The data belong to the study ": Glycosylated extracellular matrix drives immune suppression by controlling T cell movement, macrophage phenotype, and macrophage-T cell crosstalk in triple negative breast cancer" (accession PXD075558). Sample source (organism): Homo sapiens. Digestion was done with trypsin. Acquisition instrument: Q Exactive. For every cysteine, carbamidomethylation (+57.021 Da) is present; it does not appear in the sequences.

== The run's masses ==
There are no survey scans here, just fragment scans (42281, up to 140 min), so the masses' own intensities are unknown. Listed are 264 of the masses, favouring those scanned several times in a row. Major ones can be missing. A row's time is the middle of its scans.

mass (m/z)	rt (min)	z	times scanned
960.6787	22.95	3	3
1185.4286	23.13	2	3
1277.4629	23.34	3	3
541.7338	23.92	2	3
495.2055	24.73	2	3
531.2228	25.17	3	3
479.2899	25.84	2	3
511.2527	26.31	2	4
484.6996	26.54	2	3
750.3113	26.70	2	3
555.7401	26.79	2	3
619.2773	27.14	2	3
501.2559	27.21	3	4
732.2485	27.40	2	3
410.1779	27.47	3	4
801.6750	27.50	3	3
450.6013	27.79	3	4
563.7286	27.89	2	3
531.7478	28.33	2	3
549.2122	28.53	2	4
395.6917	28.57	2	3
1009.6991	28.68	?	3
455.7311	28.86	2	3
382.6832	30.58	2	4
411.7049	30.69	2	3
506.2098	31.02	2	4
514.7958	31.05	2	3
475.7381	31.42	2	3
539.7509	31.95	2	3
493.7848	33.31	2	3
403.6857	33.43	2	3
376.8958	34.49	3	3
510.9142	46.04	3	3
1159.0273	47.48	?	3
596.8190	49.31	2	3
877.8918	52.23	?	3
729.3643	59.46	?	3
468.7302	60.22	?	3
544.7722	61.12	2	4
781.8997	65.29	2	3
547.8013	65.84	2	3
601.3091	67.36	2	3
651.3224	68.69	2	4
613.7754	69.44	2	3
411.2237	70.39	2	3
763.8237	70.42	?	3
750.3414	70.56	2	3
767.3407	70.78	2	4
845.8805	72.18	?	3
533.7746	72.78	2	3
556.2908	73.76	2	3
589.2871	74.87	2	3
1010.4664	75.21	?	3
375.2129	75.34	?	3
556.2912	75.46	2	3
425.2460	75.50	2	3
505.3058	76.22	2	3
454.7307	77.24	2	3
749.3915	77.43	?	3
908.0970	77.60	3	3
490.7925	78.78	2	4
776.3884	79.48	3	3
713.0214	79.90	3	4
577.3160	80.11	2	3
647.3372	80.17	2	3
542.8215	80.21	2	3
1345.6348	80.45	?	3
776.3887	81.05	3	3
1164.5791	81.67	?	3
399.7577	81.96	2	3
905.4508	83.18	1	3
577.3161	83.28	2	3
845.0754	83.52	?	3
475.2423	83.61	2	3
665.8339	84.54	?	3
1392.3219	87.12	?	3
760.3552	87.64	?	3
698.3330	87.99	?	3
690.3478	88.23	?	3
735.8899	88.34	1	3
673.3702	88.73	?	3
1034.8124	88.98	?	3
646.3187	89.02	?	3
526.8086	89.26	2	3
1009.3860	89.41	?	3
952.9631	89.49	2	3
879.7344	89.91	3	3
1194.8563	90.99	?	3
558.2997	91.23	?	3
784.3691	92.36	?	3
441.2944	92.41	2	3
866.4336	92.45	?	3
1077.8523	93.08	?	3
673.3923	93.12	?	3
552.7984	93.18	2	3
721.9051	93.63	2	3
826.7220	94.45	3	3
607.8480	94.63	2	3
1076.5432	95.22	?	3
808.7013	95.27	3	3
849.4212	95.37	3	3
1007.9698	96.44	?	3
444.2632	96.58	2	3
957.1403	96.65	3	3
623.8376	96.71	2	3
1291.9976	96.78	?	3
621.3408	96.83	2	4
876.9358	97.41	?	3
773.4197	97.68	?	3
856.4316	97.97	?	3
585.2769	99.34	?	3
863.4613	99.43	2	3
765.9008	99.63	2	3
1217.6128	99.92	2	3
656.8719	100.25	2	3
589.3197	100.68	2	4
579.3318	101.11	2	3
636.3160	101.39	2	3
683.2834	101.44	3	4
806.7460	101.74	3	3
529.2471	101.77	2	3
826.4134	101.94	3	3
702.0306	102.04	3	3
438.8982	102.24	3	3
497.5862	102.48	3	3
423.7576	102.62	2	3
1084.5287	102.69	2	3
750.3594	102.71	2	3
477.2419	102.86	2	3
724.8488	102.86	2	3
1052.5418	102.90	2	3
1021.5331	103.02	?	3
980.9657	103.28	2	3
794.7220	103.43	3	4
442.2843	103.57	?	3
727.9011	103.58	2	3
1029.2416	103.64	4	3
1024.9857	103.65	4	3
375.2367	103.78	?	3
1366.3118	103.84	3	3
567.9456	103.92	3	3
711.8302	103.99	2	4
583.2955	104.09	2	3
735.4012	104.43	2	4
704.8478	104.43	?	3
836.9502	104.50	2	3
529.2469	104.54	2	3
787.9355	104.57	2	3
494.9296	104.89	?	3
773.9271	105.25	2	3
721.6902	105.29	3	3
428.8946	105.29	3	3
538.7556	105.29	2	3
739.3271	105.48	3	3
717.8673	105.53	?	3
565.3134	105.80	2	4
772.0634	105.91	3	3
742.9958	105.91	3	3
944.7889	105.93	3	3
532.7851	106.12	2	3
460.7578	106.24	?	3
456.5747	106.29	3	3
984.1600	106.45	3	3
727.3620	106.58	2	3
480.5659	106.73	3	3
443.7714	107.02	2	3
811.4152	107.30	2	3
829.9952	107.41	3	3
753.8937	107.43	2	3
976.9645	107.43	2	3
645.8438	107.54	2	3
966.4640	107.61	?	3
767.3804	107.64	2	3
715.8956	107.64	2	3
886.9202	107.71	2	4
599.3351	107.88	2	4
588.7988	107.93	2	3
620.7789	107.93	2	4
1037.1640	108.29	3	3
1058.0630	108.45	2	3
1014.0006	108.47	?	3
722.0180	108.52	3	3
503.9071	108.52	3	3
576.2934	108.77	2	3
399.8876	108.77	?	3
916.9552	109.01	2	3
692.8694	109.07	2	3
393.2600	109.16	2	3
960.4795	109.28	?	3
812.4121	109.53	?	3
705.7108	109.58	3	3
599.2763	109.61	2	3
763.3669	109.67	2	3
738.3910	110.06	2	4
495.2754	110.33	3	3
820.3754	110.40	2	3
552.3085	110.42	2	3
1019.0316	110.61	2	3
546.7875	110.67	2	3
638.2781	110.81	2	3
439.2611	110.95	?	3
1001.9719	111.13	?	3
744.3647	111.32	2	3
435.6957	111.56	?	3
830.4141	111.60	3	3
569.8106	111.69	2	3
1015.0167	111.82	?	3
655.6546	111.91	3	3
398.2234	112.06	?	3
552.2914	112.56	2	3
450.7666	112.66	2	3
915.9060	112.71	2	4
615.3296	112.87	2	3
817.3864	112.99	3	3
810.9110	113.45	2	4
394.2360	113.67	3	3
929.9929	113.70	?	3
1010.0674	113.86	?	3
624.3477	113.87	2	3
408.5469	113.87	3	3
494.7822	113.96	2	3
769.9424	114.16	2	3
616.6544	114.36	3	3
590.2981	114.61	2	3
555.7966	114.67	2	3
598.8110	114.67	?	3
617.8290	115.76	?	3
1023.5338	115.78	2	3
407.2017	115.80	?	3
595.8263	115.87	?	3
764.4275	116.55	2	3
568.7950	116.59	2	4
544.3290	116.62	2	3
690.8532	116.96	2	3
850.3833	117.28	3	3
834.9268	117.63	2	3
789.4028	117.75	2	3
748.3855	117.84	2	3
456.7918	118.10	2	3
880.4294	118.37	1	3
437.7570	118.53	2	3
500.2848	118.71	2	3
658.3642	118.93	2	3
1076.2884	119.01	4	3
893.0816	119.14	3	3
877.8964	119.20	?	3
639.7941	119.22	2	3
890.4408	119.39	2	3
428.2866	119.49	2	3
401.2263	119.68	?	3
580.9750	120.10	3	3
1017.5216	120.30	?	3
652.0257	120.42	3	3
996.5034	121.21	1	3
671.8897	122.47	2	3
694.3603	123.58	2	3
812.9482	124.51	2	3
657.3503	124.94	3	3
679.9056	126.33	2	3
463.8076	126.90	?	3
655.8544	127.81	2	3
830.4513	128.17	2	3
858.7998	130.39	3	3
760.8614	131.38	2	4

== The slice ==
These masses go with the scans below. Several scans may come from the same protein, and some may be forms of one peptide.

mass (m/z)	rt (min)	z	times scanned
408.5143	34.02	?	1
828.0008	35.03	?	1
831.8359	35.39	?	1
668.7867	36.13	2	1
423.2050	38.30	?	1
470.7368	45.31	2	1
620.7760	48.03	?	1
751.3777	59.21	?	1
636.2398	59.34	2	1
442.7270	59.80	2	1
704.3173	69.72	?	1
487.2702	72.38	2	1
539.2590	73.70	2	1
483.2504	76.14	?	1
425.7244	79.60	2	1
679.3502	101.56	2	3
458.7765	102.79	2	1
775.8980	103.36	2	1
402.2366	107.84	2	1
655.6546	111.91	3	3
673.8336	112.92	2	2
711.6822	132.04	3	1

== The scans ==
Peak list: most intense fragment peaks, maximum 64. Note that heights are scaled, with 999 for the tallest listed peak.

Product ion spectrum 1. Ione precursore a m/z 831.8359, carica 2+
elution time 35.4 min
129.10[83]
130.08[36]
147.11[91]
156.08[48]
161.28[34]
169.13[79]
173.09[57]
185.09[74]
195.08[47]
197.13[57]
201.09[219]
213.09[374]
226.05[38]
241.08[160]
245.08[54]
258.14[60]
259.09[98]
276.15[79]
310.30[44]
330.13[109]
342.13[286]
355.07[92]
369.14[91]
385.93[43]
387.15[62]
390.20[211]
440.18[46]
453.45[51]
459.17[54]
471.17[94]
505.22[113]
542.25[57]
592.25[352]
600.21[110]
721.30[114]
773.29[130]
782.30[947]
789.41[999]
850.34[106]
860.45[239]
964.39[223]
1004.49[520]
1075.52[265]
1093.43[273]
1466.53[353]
Potential peptides:
1. VPDEEENEESDNEK: firm, 99%
Source protein: DNA topoisomerase 2-alpha (TOP2A, P11388)
What each peak is: 782.30 -> y13++ | 213.09 -> int PD | 1466.53 -> y12 | 592.25 -> y5 | 342.13 -> int PDE | 1093.43 -> y9 | 964.39 -> y8 | 390.20 -> y3 | 241.08 -> int EE-H2O | 773.29 -> y13-H2O++ | 721.30 -> y6 | 505.22 -> y4 | 600.21 -> int PDEEE | 850.34 -> y7 | 259.09 -> int EE | 471.17 -> int PDEE | 147.11 -> y1 | 129.10 -> y1-H2O | 169.13 -> a2 | 276.15 -> y2 | 185.09 -> int PD-CO | 258.14 -> y2-H2O | 197.13 -> b2 | 245.08 -> int DE | 130.08 -> y1-NH3
Further peaks fit a co-eluting peptide: AEEEQAGSAPGAGSTATK (2+, m/z 831.38): 201.09 -> b2 | 330.13 -> b3 | 459.17 -> b4 | 789.41 -> y9 | 860.45 -> y10 | 1004.49 -> y12

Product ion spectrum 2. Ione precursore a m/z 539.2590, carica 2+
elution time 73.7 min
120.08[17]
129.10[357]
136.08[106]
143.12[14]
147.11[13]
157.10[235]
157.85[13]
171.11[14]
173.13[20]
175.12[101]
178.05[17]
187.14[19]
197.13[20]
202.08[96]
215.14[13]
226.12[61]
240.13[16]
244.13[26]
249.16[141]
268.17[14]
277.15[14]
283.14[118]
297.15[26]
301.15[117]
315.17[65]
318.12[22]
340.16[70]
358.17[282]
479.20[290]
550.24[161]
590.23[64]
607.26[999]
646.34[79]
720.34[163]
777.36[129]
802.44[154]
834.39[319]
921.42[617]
Potential peptides:
1. [Carbamyl]-LSGGLGAGSCR: good, 90%
Source protein: Keratin, type I cytoskeletal 17 (KRT17, Q04695) (or a close relative), a common contaminant
What each peak is: 607.26 -> y6 | 921.42 -> y10 | 129.10 -> a1 | 834.39 -> y9 | 479.20 -> y4 | 358.17 -> b4 | 157.10 -> b1 | 720.34 -> y7 | 550.24 -> y5 | 777.36 -> y8 | 283.14 -> b3-H2O | 301.15 -> b3 | 175.12 -> y1 | 202.08 -> int SGG | 340.16 -> b4-H2O | 315.17 -> int SGGL | 590.23 -> y6-NH3 | 226.12 -> b2-H2O | 244.13 -> b2 | 318.12 -> y2-NH3 | 171.11 -> int GL | 143.12 -> int GL-CO

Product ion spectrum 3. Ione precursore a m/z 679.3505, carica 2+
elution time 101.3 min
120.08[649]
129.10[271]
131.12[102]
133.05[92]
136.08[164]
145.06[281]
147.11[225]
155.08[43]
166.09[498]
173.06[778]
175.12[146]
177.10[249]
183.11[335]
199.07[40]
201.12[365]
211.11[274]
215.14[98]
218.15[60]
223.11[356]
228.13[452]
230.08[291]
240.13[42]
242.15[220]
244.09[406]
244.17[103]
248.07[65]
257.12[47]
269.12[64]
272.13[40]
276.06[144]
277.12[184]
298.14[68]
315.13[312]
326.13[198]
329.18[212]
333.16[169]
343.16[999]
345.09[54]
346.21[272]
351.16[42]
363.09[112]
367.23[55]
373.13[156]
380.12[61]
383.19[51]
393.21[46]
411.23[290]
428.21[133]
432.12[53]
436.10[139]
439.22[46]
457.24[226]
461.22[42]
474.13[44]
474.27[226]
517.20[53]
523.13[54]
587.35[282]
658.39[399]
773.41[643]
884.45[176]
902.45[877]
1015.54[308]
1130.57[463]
Potential peptides:
1. LNDLEDALQQAK: firm, 99%
Source protein: Keratin, type II cytoskeletal 1 (KRT1, P04264) (or a close relative), a common contaminant
What each peak is: 343.16 -> b3 | 902.45 -> y8 | 773.41 -> y7 | 1130.57 -> y10 | 228.13 -> b2 | 658.39 -> y6 | 201.12 -> y2-NH3 | 1015.54 -> y9 | 230.08 -> int ND | 587.35 -> y5 | 211.11 -> b2-NH3 | 346.21 -> y3 | 129.10 -> y1-H2O | 457.24 -> y4-NH3 | 474.27 -> y4 | 147.11 -> y1 | 242.15 -> int LQ | 329.18 -> y3-NH3 | 326.13 -> b3-NH3 | 428.21 -> int DALQ | 218.15 -> y2 | 257.12 -> int QQ | 439.22 -> b4-NH3

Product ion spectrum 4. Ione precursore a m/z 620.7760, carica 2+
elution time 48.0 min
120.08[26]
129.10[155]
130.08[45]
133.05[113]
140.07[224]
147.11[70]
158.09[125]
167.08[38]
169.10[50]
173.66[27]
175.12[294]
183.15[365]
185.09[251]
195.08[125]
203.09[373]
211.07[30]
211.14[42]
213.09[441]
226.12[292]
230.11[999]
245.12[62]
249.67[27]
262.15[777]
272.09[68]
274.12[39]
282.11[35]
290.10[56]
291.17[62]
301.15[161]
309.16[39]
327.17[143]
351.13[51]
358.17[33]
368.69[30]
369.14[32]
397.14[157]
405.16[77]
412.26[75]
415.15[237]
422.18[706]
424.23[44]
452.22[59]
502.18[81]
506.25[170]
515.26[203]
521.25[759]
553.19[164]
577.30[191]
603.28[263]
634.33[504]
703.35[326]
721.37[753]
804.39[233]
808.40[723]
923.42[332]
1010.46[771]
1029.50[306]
Potential peptides:
1. ETSDSSLVCSR: firm, 99%
Source protein: EGF domain-specific O-linked N-acetylglucosamine transferase (EOGT, Q5NDL2)
What each peak is: 262.15 -> y2 | 1010.46 -> y9 | 521.25 -> y4 | 721.37 -> y6 | 808.40 -> y7 | 422.18 -> y3 | 634.33 -> y5 | 213.09 -> b2-H2O | 923.42 -> y8 | 175.12 -> y1 | 415.15 -> b4-H2O | 502.18 -> b5-H2O | 405.16 -> y3-NH3 | 272.09 -> int SDS-H2O | 245.12 -> y2-NH3 | 290.10 -> int SDS | 309.16 -> y5-NH3++

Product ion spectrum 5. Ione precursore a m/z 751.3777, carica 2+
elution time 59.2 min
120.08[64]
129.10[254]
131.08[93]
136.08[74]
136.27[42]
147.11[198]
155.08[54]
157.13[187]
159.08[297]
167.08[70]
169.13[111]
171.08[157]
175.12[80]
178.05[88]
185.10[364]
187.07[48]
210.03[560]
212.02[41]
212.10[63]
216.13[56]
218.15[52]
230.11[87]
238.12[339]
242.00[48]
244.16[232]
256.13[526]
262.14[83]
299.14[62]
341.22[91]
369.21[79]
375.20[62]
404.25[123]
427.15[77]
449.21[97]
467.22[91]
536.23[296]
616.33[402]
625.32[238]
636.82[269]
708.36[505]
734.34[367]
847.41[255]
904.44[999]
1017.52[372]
Potential peptides:
1. SAAPSALGSGSPDSVAK: firm, 99%
Source protein: Protein turtle homolog A (IGSF9, Q9P2J2)
What each peak is: 904.44 -> y10 | 256.13 -> int APS | 616.33 -> y6 | 1017.52 -> y11 | 238.12 -> int APS-H2O | 159.08 -> b2 | 636.82 -> y14++ | 847.41 -> y9 | 129.10 -> y1-H2O | 147.11 -> y1 | 404.25 -> y4 | 131.08 -> a2 | 467.22 -> b6-H2O | 230.11 -> b3 | 369.21 -> int PSAL | 212.10 -> b3-H2O | 218.15 -> y2

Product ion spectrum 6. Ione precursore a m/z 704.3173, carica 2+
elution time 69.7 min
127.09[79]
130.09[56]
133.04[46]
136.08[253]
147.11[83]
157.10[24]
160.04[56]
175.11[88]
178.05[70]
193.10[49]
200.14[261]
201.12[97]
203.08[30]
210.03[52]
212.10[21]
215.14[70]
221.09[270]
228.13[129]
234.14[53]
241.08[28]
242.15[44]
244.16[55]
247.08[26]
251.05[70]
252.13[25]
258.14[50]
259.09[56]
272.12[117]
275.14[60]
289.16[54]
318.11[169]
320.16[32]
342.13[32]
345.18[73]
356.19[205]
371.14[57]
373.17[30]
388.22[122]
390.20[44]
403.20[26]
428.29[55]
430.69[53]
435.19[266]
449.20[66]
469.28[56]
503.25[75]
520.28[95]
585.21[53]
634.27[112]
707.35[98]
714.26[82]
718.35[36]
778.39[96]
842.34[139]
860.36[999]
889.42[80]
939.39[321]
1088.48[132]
Potential peptides:
1. YGVDIPEDENEK: firm, 99%
Source protein: Interferon-induced GTP-binding protein Mx1 (MX1, P20591)
What each peak is: 860.36 -> y7 | 221.09 -> b2 | 435.19 -> b4 | 136.08 -> imm. Y | 1088.48 -> y9 | 272.12 -> int GVD | 634.27 -> y5 | 147.11 -> y1 | 714.26 -> int PEDENE | 130.09 -> y1-NH3 | 585.21 -> int PEDEN | 430.69 -> y7++ | 258.14 -> y2-H2O | 193.10 -> a2 | 320.16 -> b3 | 342.13 -> int PED | 373.17 -> y3-NH3 | 157.10 -> int GV

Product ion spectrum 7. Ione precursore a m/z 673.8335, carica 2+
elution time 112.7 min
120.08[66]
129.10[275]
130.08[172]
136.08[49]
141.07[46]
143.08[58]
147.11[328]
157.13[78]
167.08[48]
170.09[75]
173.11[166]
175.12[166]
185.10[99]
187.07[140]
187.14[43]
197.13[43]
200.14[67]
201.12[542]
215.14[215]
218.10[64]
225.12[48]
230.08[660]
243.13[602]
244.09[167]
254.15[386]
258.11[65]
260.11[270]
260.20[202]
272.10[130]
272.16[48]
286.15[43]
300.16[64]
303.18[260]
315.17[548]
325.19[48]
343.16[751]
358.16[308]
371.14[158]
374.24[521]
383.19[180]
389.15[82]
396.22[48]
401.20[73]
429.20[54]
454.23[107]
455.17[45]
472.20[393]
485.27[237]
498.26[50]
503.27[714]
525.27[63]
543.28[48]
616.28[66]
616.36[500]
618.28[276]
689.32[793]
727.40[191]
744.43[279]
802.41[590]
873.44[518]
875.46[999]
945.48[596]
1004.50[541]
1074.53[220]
Potential peptides:
1. [Carbamyl]-ADLEMQIENLK: good, 90%
Source protein: Keratin, type I cytoskeletal 17 (KRT17, Q04695) (or a close relative), a common contaminant
What each peak is: 875.46 -> y7 | 343.16 -> b3 | 503.27 -> y4 | 230.08 -> b2 | 243.13 -> int LE | 315.17 -> a3 | 1004.50 -> y8 | 374.24 -> y3 | 616.36 -> y5 | 472.20 -> b4 | 147.11 -> y1 | 358.16 -> int DLE | 744.43 -> y6 | 129.10 -> y1-H2O | 260.11 -> int MQ | 485.27 -> y4-H2O | 215.14 -> int LE-CO | 260.20 -> y2 | 727.40 -> y6-NH3 | 130.08 -> y1-NH3 | 244.09 -> int EN | 371.14 -> int EMQ-H2O | 389.15 -> int EMQ | 225.12 -> int LE-H2O

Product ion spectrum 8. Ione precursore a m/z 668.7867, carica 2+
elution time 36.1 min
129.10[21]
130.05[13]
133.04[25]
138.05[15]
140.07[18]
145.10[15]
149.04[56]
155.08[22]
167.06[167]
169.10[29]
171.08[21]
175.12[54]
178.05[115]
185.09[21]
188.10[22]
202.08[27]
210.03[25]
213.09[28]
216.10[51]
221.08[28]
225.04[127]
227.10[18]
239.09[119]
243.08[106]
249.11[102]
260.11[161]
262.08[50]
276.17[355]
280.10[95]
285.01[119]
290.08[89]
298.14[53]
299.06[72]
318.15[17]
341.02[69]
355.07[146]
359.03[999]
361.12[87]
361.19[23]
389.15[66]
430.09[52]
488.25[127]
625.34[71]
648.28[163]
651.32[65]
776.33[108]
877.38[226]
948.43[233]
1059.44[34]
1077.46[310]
Potential peptides:
1. VCEATQCPDTR: firm, 99%
Source protein: Importin subunit beta-1 (KPNB1, Q14974)
What each peak is: 276.17 -> y2 | 1077.46 -> y9 | 948.43 -> y8 | 877.38 -> y7 | 648.28 -> y5 | 260.11 -> b2 | 488.25 -> y4 | 776.33 -> y6 | 361.12 -> int CEA | 389.15 -> b3 | 175.12 -> y1 | 1059.44 -> y9-H2O | 133.04 -> imm. C(cam)

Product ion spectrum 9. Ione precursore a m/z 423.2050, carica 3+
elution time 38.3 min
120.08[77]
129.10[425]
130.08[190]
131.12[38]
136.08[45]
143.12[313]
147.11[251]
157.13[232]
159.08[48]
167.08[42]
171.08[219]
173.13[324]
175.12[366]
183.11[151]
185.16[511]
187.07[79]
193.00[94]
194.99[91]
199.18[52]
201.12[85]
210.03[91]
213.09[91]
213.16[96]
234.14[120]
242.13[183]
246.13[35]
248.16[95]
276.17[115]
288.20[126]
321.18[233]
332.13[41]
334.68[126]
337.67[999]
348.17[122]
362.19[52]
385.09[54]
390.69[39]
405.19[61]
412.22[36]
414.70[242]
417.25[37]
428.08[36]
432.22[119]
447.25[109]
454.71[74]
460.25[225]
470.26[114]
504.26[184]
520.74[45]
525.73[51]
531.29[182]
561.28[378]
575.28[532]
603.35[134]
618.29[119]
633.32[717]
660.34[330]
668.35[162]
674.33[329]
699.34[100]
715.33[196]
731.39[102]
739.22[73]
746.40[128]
Potential peptides:
1. LNNEEHNELR: good, 90%
Source protein: Receptor-interacting serine/threonine-protein kinase 1 (RIPK1, Q13546)
What each peak is: 175.12 -> y1 | 531.29 -> y4 | 668.35 -> y5 | 288.20 -> y2 | 334.68 -> y5++ | 454.71 -> y7-H2O++ | 520.74 -> y8++ | 417.25 -> y3

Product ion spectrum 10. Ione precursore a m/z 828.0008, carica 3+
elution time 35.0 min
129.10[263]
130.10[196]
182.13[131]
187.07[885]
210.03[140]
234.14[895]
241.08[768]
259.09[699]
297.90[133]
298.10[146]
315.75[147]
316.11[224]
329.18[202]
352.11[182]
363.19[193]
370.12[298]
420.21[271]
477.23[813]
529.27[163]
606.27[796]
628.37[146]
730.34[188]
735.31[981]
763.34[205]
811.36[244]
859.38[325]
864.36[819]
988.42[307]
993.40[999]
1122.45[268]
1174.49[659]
Potential peptides:
1. KAEQGSEEEGEGEEEEEEGGESK: firm, 99%
Source protein: ATP-binding cassette sub-family F member 1 (ABCF1, Q8NE71)
What each peak is: 993.40 -> y9 | 735.31 -> y7 | 234.14 -> y2 | 187.07 -> int EG | 864.36 -> y8 | 477.23 -> y5 | 606.27 -> y6 | 241.08 -> int EE-H2O | 259.09 -> int EE | 1174.49 -> b11 | 859.38 -> b8 | 988.42 -> b9 | 420.21 -> y4 | 1122.45 -> y10 | 129.10 -> y1-H2O | 316.11 -> int EEG | 329.18 -> b3 | 363.19 -> y3 | 730.34 -> b7 | 298.10 -> int EEG-H2O | 182.13 -> b2-H2O

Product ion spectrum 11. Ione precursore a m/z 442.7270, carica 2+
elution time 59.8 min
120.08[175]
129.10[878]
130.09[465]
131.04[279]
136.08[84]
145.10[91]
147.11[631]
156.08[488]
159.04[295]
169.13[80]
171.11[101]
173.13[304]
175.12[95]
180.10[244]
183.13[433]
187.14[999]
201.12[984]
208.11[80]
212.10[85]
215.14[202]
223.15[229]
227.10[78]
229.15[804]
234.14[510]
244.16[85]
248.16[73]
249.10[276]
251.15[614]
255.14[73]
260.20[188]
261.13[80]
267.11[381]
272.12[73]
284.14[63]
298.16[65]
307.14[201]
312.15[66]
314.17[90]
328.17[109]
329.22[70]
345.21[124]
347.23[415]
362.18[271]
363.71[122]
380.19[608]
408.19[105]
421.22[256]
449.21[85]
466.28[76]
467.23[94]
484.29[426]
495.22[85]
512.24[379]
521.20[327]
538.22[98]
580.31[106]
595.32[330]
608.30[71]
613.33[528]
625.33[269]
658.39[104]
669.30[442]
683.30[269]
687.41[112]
Potential peptides:
1. [Carbamyl]-DLEHLSK: good, 90%
Source protein: Protein disulfide-isomerase A4 (PDIA4, P13667)
What each peak is: 129.10 -> y1-H2O | 147.11 -> y1 | 380.19 -> int LEH | 613.33 -> y5 | 234.14 -> y2 | 130.09 -> y1-NH3 | 484.29 -> y4 | 347.23 -> y3 | 595.32 -> y5-H2O | 159.04 -> b1 | 131.04 -> a1 | 362.18 -> int LEH-H2O | 363.71 -> y6++ | 538.22 -> b4 | 467.23 -> int EHLS | 466.28 -> y4-H2O | 272.12 -> b2 | 329.22 -> y3-H2O | 298.16 -> y5-H2O++

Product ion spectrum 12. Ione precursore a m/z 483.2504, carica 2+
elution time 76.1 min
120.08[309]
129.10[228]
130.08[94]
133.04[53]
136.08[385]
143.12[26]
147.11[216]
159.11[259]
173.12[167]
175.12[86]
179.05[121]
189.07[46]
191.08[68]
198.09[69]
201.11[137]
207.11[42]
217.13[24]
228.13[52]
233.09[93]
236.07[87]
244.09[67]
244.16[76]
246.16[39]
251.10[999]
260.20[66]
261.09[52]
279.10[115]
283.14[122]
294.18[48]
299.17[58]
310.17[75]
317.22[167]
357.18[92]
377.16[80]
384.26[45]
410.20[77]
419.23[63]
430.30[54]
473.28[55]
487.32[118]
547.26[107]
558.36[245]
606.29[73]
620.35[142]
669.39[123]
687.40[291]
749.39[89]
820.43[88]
Potential peptides:
1. DYEAGLGLK: firm, 99%
Source protein: E3 ubiquitin-protein ligase TRIM38 (TRIM38, O00635)
What each peak is: 251.10 -> a2 | 136.08 -> imm. Y | 687.40 -> y7 | 558.36 -> y6 | 129.10 -> y1-H2O | 147.11 -> y1 | 317.22 -> y3 | 669.39 -> y7-H2O | 487.32 -> y5 | 279.10 -> b2 | 130.08 -> y1-NH3 | 244.16 -> y5++ | 260.20 -> y2 | 299.17 -> int AGLG | 430.30 -> y4 | 261.09 -> b2-H2O | 228.13 -> int GLG

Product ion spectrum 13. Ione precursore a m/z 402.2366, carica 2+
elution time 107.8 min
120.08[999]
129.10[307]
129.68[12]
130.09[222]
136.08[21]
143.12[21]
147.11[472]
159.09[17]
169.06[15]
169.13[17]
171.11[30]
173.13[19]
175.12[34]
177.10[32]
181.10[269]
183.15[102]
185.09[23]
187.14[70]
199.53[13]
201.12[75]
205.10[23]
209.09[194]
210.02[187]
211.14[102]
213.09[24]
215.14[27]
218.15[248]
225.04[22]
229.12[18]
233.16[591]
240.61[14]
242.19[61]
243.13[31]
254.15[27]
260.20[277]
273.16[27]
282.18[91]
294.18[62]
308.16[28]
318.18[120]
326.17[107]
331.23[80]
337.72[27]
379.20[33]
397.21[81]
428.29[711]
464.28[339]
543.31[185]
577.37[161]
Potential peptides: no peptide assigned

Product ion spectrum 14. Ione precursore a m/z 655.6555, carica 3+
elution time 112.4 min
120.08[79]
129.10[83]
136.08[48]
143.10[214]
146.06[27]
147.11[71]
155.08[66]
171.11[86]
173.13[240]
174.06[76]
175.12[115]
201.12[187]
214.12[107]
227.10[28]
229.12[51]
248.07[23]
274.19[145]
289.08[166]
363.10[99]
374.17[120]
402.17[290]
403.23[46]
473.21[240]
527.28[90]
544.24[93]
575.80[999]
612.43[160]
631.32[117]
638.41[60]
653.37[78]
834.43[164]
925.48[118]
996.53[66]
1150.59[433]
Potential peptides:
1. [Acetyl]-MDLAAAAEPGAGSQHLEVR: firm, 99%
Source protein: DNA replication licensing factor MCM6 (MCM6, Q14566)
What each peak is: 575.80 -> y11++ | 1150.59 -> y11 | 402.17 -> b3 | 473.21 -> b4 | 201.12 -> int DL-CO | 289.08 -> b2 | 274.19 -> y2 | 374.17 -> a3 | 925.48 -> y8 | 631.32 -> y12-H2O++ | 175.12 -> y1 | 214.12 -> int AAA | 544.24 -> b5 | 527.28 -> y10++ | 653.37 -> y5 | 174.06 -> b1 | 996.53 -> y9 | 155.08 -> int PG | 229.12 -> int DL | 403.23 -> y3 | 227.10 -> int EP | 146.06 -> a1

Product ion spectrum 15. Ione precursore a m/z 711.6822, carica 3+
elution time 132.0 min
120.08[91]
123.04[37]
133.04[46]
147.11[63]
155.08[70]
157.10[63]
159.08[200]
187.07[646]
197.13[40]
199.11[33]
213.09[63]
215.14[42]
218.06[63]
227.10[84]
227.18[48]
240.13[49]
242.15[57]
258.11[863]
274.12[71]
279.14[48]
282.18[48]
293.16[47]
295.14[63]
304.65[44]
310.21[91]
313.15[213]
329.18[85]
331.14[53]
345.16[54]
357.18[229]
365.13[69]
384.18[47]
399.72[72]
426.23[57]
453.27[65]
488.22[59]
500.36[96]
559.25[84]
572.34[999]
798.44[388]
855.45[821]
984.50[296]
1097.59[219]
Potential peptides:
1. DAAVMAFGCILEGPEPSQLK: firm, 99%
Source protein: Importin subunit beta-1 (KPNB1, Q14974)
What each peak is: 572.34 -> y5 | 258.11 -> b3 | 855.45 -> y8 | 187.07 -> b2 | 798.44 -> y7 | 984.50 -> y9 | 357.18 -> b4 | 1097.59 -> y10 | 313.15 -> int PSQ | 159.08 -> a2 | 120.08 -> imm. F | 329.18 -> a4 | 559.25 -> b6 | 227.10 -> int PE | 399.72 -> y7++ | 274.12 -> int CI | 155.08 -> int GP | 365.13 -> int FGC | 295.14 -> int PSQ-H2O | 147.11 -> y1 | 218.06 -> int GC | 488.22 -> b5 | 426.23 -> int PSQL | 242.15 -> int QL | 331.14 -> int GCI | 227.18 -> int IL | 133.04 -> imm. C(cam) | 199.11 -> int PE-CO

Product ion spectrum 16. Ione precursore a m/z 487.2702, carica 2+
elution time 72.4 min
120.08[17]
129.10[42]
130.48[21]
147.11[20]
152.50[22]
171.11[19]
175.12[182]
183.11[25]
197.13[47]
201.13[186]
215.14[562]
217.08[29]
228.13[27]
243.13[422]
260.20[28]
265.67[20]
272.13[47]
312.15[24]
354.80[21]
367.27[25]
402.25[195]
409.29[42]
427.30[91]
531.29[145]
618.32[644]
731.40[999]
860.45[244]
Potential peptides:
1. IEISELNR: good, 95%
Source protein: Keratin, type II cytoskeletal 1 (KRT1, P04264) (or a close relative), a common contaminant
What each peak is: 731.40 -> y6 | 618.32 -> y5 | 215.14 -> a2 | 243.13 -> b2 | 860.45 -> y7 | 402.25 -> y3 | 175.12 -> y1 | 531.29 -> y4 | 272.13 -> y2-NH3 | 217.08 -> int SE | 228.13 -> int LN

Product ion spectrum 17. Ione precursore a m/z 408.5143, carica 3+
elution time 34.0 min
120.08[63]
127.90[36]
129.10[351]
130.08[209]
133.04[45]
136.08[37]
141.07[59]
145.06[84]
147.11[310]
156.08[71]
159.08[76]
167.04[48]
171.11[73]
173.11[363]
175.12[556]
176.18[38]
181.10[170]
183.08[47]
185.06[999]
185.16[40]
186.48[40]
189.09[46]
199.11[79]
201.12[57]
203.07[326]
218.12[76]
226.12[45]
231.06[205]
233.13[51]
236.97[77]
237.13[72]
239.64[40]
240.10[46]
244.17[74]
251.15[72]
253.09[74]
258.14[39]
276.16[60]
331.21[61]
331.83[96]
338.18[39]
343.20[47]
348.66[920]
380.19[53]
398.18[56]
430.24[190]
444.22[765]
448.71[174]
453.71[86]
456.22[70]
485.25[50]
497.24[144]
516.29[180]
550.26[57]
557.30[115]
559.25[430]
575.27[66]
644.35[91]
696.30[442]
Potential peptides:
1. DDPTVHDGPDR: firm, 99%
Source protein: Inositol hexakisphosphate kinase 1 (IP6K1, Q92551)
What each peak is: 348.66 -> y6++ | 444.22 -> y4 | 175.12 -> y1 | 696.30 -> y6 | 559.25 -> y5 | 203.07 -> a2 | 231.06 -> b2 | 448.71 -> y8++ | 181.10 -> int PT-H2O | 497.24 -> y9++ | 331.83 -> y9+++ | 199.11 -> int PT | 253.09 -> int HD | 171.11 -> int PT-CO | 237.13 -> int VH | 550.26 -> int PTVHD | 201.12 -> int TV

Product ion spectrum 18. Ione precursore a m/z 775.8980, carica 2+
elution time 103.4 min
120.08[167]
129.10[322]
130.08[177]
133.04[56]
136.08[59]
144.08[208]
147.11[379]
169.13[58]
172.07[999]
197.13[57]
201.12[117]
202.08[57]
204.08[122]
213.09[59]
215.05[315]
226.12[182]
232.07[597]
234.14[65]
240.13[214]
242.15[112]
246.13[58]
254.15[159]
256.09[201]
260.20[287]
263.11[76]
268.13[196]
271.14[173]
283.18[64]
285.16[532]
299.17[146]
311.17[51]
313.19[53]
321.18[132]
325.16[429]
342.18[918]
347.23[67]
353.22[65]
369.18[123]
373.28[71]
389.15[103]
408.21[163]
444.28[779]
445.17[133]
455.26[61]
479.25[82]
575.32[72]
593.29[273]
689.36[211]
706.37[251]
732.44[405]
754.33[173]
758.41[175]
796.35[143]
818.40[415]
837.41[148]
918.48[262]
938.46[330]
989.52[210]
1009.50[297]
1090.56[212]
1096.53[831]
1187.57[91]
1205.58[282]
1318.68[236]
Potential peptides:
1. [Carbamyl]-QLGISATMLNASSSK: good, 90%
Source protein: ATP-dependent DNA helicase Q1 (RECQL, P46063)
What each peak is: 172.07 -> b1 | 342.18 -> b3 | 1096.53 -> y11 | 285.16 -> b2 | 147.11 -> y1 | 938.46 -> y9 | 129.10 -> y1-H2O | 1009.50 -> y10 | 593.29 -> y6 | 706.37 -> y7 | 144.08 -> a1 | 268.13 -> b2-NH3 | 130.08 -> y1-NH3 | 408.21 -> y4 | 837.41 -> y8 | 299.17 -> int LNA | 321.18 -> y3 | 201.12 -> int IS | 479.25 -> y5 | 234.14 -> y2 | 455.26 -> b4

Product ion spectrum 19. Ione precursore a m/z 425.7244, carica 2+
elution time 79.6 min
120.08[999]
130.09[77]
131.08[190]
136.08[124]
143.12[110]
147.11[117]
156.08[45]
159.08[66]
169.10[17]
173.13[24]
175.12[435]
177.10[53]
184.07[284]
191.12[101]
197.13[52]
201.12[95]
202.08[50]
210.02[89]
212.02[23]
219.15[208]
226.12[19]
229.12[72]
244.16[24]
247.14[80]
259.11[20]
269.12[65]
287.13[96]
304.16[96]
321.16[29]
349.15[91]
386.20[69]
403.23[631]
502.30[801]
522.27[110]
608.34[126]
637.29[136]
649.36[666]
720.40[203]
Potential peptides:
1. NSFVVER: firm, 99%
Source protein: Signal transducer and activator of transcription 4 (STAT4, Q14765)
What each peak is: 120.08 -> imm. F | 502.30 -> y4 | 649.36 -> y5 | 403.23 -> y3 | 175.12 -> y1 | 184.07 -> b2-H2O | 219.15 -> int FV-CO | 287.13 -> y2-NH3 | 304.16 -> y2 | 201.12 -> int VE-CO | 349.15 -> b3 | 247.14 -> int FV | 229.12 -> int VE | 386.20 -> y3-NH3 | 202.08 -> b2 | 321.16 -> a3

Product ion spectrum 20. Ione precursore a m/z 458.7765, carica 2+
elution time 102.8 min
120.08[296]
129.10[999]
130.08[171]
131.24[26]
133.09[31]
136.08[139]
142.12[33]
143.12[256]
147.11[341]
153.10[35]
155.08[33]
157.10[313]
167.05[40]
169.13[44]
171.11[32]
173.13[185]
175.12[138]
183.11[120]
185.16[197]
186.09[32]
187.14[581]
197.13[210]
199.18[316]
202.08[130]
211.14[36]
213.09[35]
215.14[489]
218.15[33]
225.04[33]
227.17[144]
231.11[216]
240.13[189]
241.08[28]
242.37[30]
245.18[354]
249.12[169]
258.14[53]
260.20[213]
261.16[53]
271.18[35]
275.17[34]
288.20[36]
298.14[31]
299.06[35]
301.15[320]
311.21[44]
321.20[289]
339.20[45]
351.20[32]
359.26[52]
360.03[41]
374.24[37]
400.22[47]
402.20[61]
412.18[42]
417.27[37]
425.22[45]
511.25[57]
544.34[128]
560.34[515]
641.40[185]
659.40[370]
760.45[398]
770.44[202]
Potential peptides:
1. [Carbamyl]-LTVSNVLK: good, 85%
Source protein: Transferrin receptor protein 1 (TFRC, P02786)
What each peak is: 129.10 -> a1 | 560.34 -> y5 | 760.45 -> y7 | 659.40 -> y6 | 147.11 -> y1 | 301.15 -> int VSN | 157.10 -> b1 | 321.20 -> y6-H2O++ | 260.20 -> y2 | 770.44 -> b7 | 240.13 -> b2-H2O | 641.40 -> y6-H2O | 130.08 -> y1-NH3 | 202.08 -> int SN | 402.20 -> int TVSN | 258.14 -> b2 | 359.26 -> y3 | 400.22 -> int VSNV | 339.20 -> b3-H2O

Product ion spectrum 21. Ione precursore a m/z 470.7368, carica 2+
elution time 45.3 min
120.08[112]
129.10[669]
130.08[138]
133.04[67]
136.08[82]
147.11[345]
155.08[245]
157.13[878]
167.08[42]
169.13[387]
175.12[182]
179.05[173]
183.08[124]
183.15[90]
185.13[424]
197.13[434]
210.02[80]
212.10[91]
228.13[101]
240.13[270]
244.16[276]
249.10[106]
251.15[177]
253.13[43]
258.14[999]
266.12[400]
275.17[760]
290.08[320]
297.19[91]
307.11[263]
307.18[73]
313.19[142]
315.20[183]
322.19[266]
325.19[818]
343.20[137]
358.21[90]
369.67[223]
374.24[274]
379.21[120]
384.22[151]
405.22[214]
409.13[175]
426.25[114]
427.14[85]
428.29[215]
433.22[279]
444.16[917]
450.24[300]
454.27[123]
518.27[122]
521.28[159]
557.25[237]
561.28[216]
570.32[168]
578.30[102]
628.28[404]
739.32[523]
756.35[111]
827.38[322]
Potential peptides:
1. LAQALHQC: firm, 99%
Source protein: Receptor-interacting serine/threonine-protein kinase 1 (RIPK1, Q13546)
What each peak is: 444.16 -> y3 | 157.13 -> a2 | 739.32 -> y6-NH3 | 185.13 -> b2 | 628.28 -> y5 | 827.38 -> y7 | 290.08 -> y2-NH3 | 450.24 -> int QALH | 322.19 -> int ALH | 307.11 -> y2 | 557.25 -> y4 | 179.05 -> y1 | 384.22 -> b4 | 313.19 -> b3 | 379.21 -> int LHQ | 756.35 -> y6 | 427.14 -> y3-NH3 | 133.04 -> imm. C(cam)

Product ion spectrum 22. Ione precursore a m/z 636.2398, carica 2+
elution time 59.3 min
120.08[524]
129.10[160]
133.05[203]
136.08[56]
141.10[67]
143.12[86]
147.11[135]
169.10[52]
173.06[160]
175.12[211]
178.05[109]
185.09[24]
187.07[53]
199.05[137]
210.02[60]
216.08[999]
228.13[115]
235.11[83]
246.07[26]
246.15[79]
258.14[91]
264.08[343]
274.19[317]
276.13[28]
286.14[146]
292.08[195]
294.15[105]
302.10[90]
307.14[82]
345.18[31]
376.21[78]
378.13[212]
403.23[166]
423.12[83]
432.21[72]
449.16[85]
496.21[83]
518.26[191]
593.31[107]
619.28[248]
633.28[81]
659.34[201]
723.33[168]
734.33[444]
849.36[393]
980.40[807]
Potential peptides:
1. CMMDTDDEVR: firm, 99%
Source protein: Coatomer subunit gamma-2 (COPG2, Q9UBF2)
What each peak is: 980.40 -> y8 | 734.33 -> y6 | 849.36 -> y7 | 264.08 -> a2 | 274.19 -> y2 | 175.12 -> y1 | 292.08 -> b2 | 518.26 -> y4 | 403.23 -> y3 | 423.12 -> b3 | 633.28 -> y5

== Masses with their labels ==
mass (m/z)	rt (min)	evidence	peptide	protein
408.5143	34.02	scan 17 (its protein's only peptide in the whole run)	DDPTVHDGPDR	IP6K1 (rests on one peptide)
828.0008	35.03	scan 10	KAEQGSEEEGEGEEEEEEGGESK	ABCF1
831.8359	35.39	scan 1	VPDEEENEESDNEK	TOP2A
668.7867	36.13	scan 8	VCEATQCPDTR	KPNB1
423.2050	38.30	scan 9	LNNEEHNELR	RIPK1
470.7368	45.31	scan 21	LAQALHQC	RIPK1
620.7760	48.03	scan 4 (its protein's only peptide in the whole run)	ETSDSSLVCSR	EOGT (rests on one peptide)
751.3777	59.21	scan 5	SAAPSALGSGSPDSVAK	IGSF9
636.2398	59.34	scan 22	CMMDTDDEVR	COPG2
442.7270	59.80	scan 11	[Carbamyl]-DLEHLSK	PDIA4
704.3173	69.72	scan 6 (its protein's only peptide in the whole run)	YGVDIPEDENEK	MX1 (rests on one peptide)
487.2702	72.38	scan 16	IEISELNR	KRT1 (or a close relative), a contaminant
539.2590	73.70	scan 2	[Carbamyl]-LSGGLGAGSCR	KRT17 (or a close relative), a contaminant
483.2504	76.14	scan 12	DYEAGLGLK	TRIM38
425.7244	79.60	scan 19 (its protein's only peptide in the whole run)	NSFVVER	STAT4 (rests on one peptide)
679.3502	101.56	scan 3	LNDLEDALQQAK	KRT1 (or a close relative), a contaminant
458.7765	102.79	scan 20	[Carbamyl]-LTVSNVLK	TFRC
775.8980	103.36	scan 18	[Carbamyl]-QLGISATMLNASSSK	RECQL
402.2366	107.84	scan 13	unknown	-
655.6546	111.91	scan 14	[Acetyl]-MDLAAAAEPGAGSQHLEVR	MCM6
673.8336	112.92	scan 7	[Carbamyl]-ADLEMQIENLK	KRT17 (or a close relative), a contaminant
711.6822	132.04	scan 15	DAAVMAFGCILEGPEPSQLK	KPNB1

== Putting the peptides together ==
- Scans 2 and 7: 2 peptides of Keratin, type I cytoskeletal 17 (KRT17, Q04695), a common contaminant. These scans cover residues 31-41 and 202-212 of its 432 residues.
- Scans 3 and 16: 2 peptides of Keratin, type II cytoskeletal 1 (KRT1, P04264), a common contaminant. These scans cover residues 396-403 and 444-455 of its 644 residues. 1 of the peptides could also come from a close relative.
- Scans 8 and 15: 2 peptides of Importin subunit beta-1 (KPNB1, Q14974). These scans cover residues 222-232 and 384-403 of its 876 residues.
- Scans 9 and 21: 2 peptides of Receptor-interacting serine/threonine-protein kinase 1 (RIPK1, Q13546). These scans cover residues 168-177 and 649-656 of its 671 residues.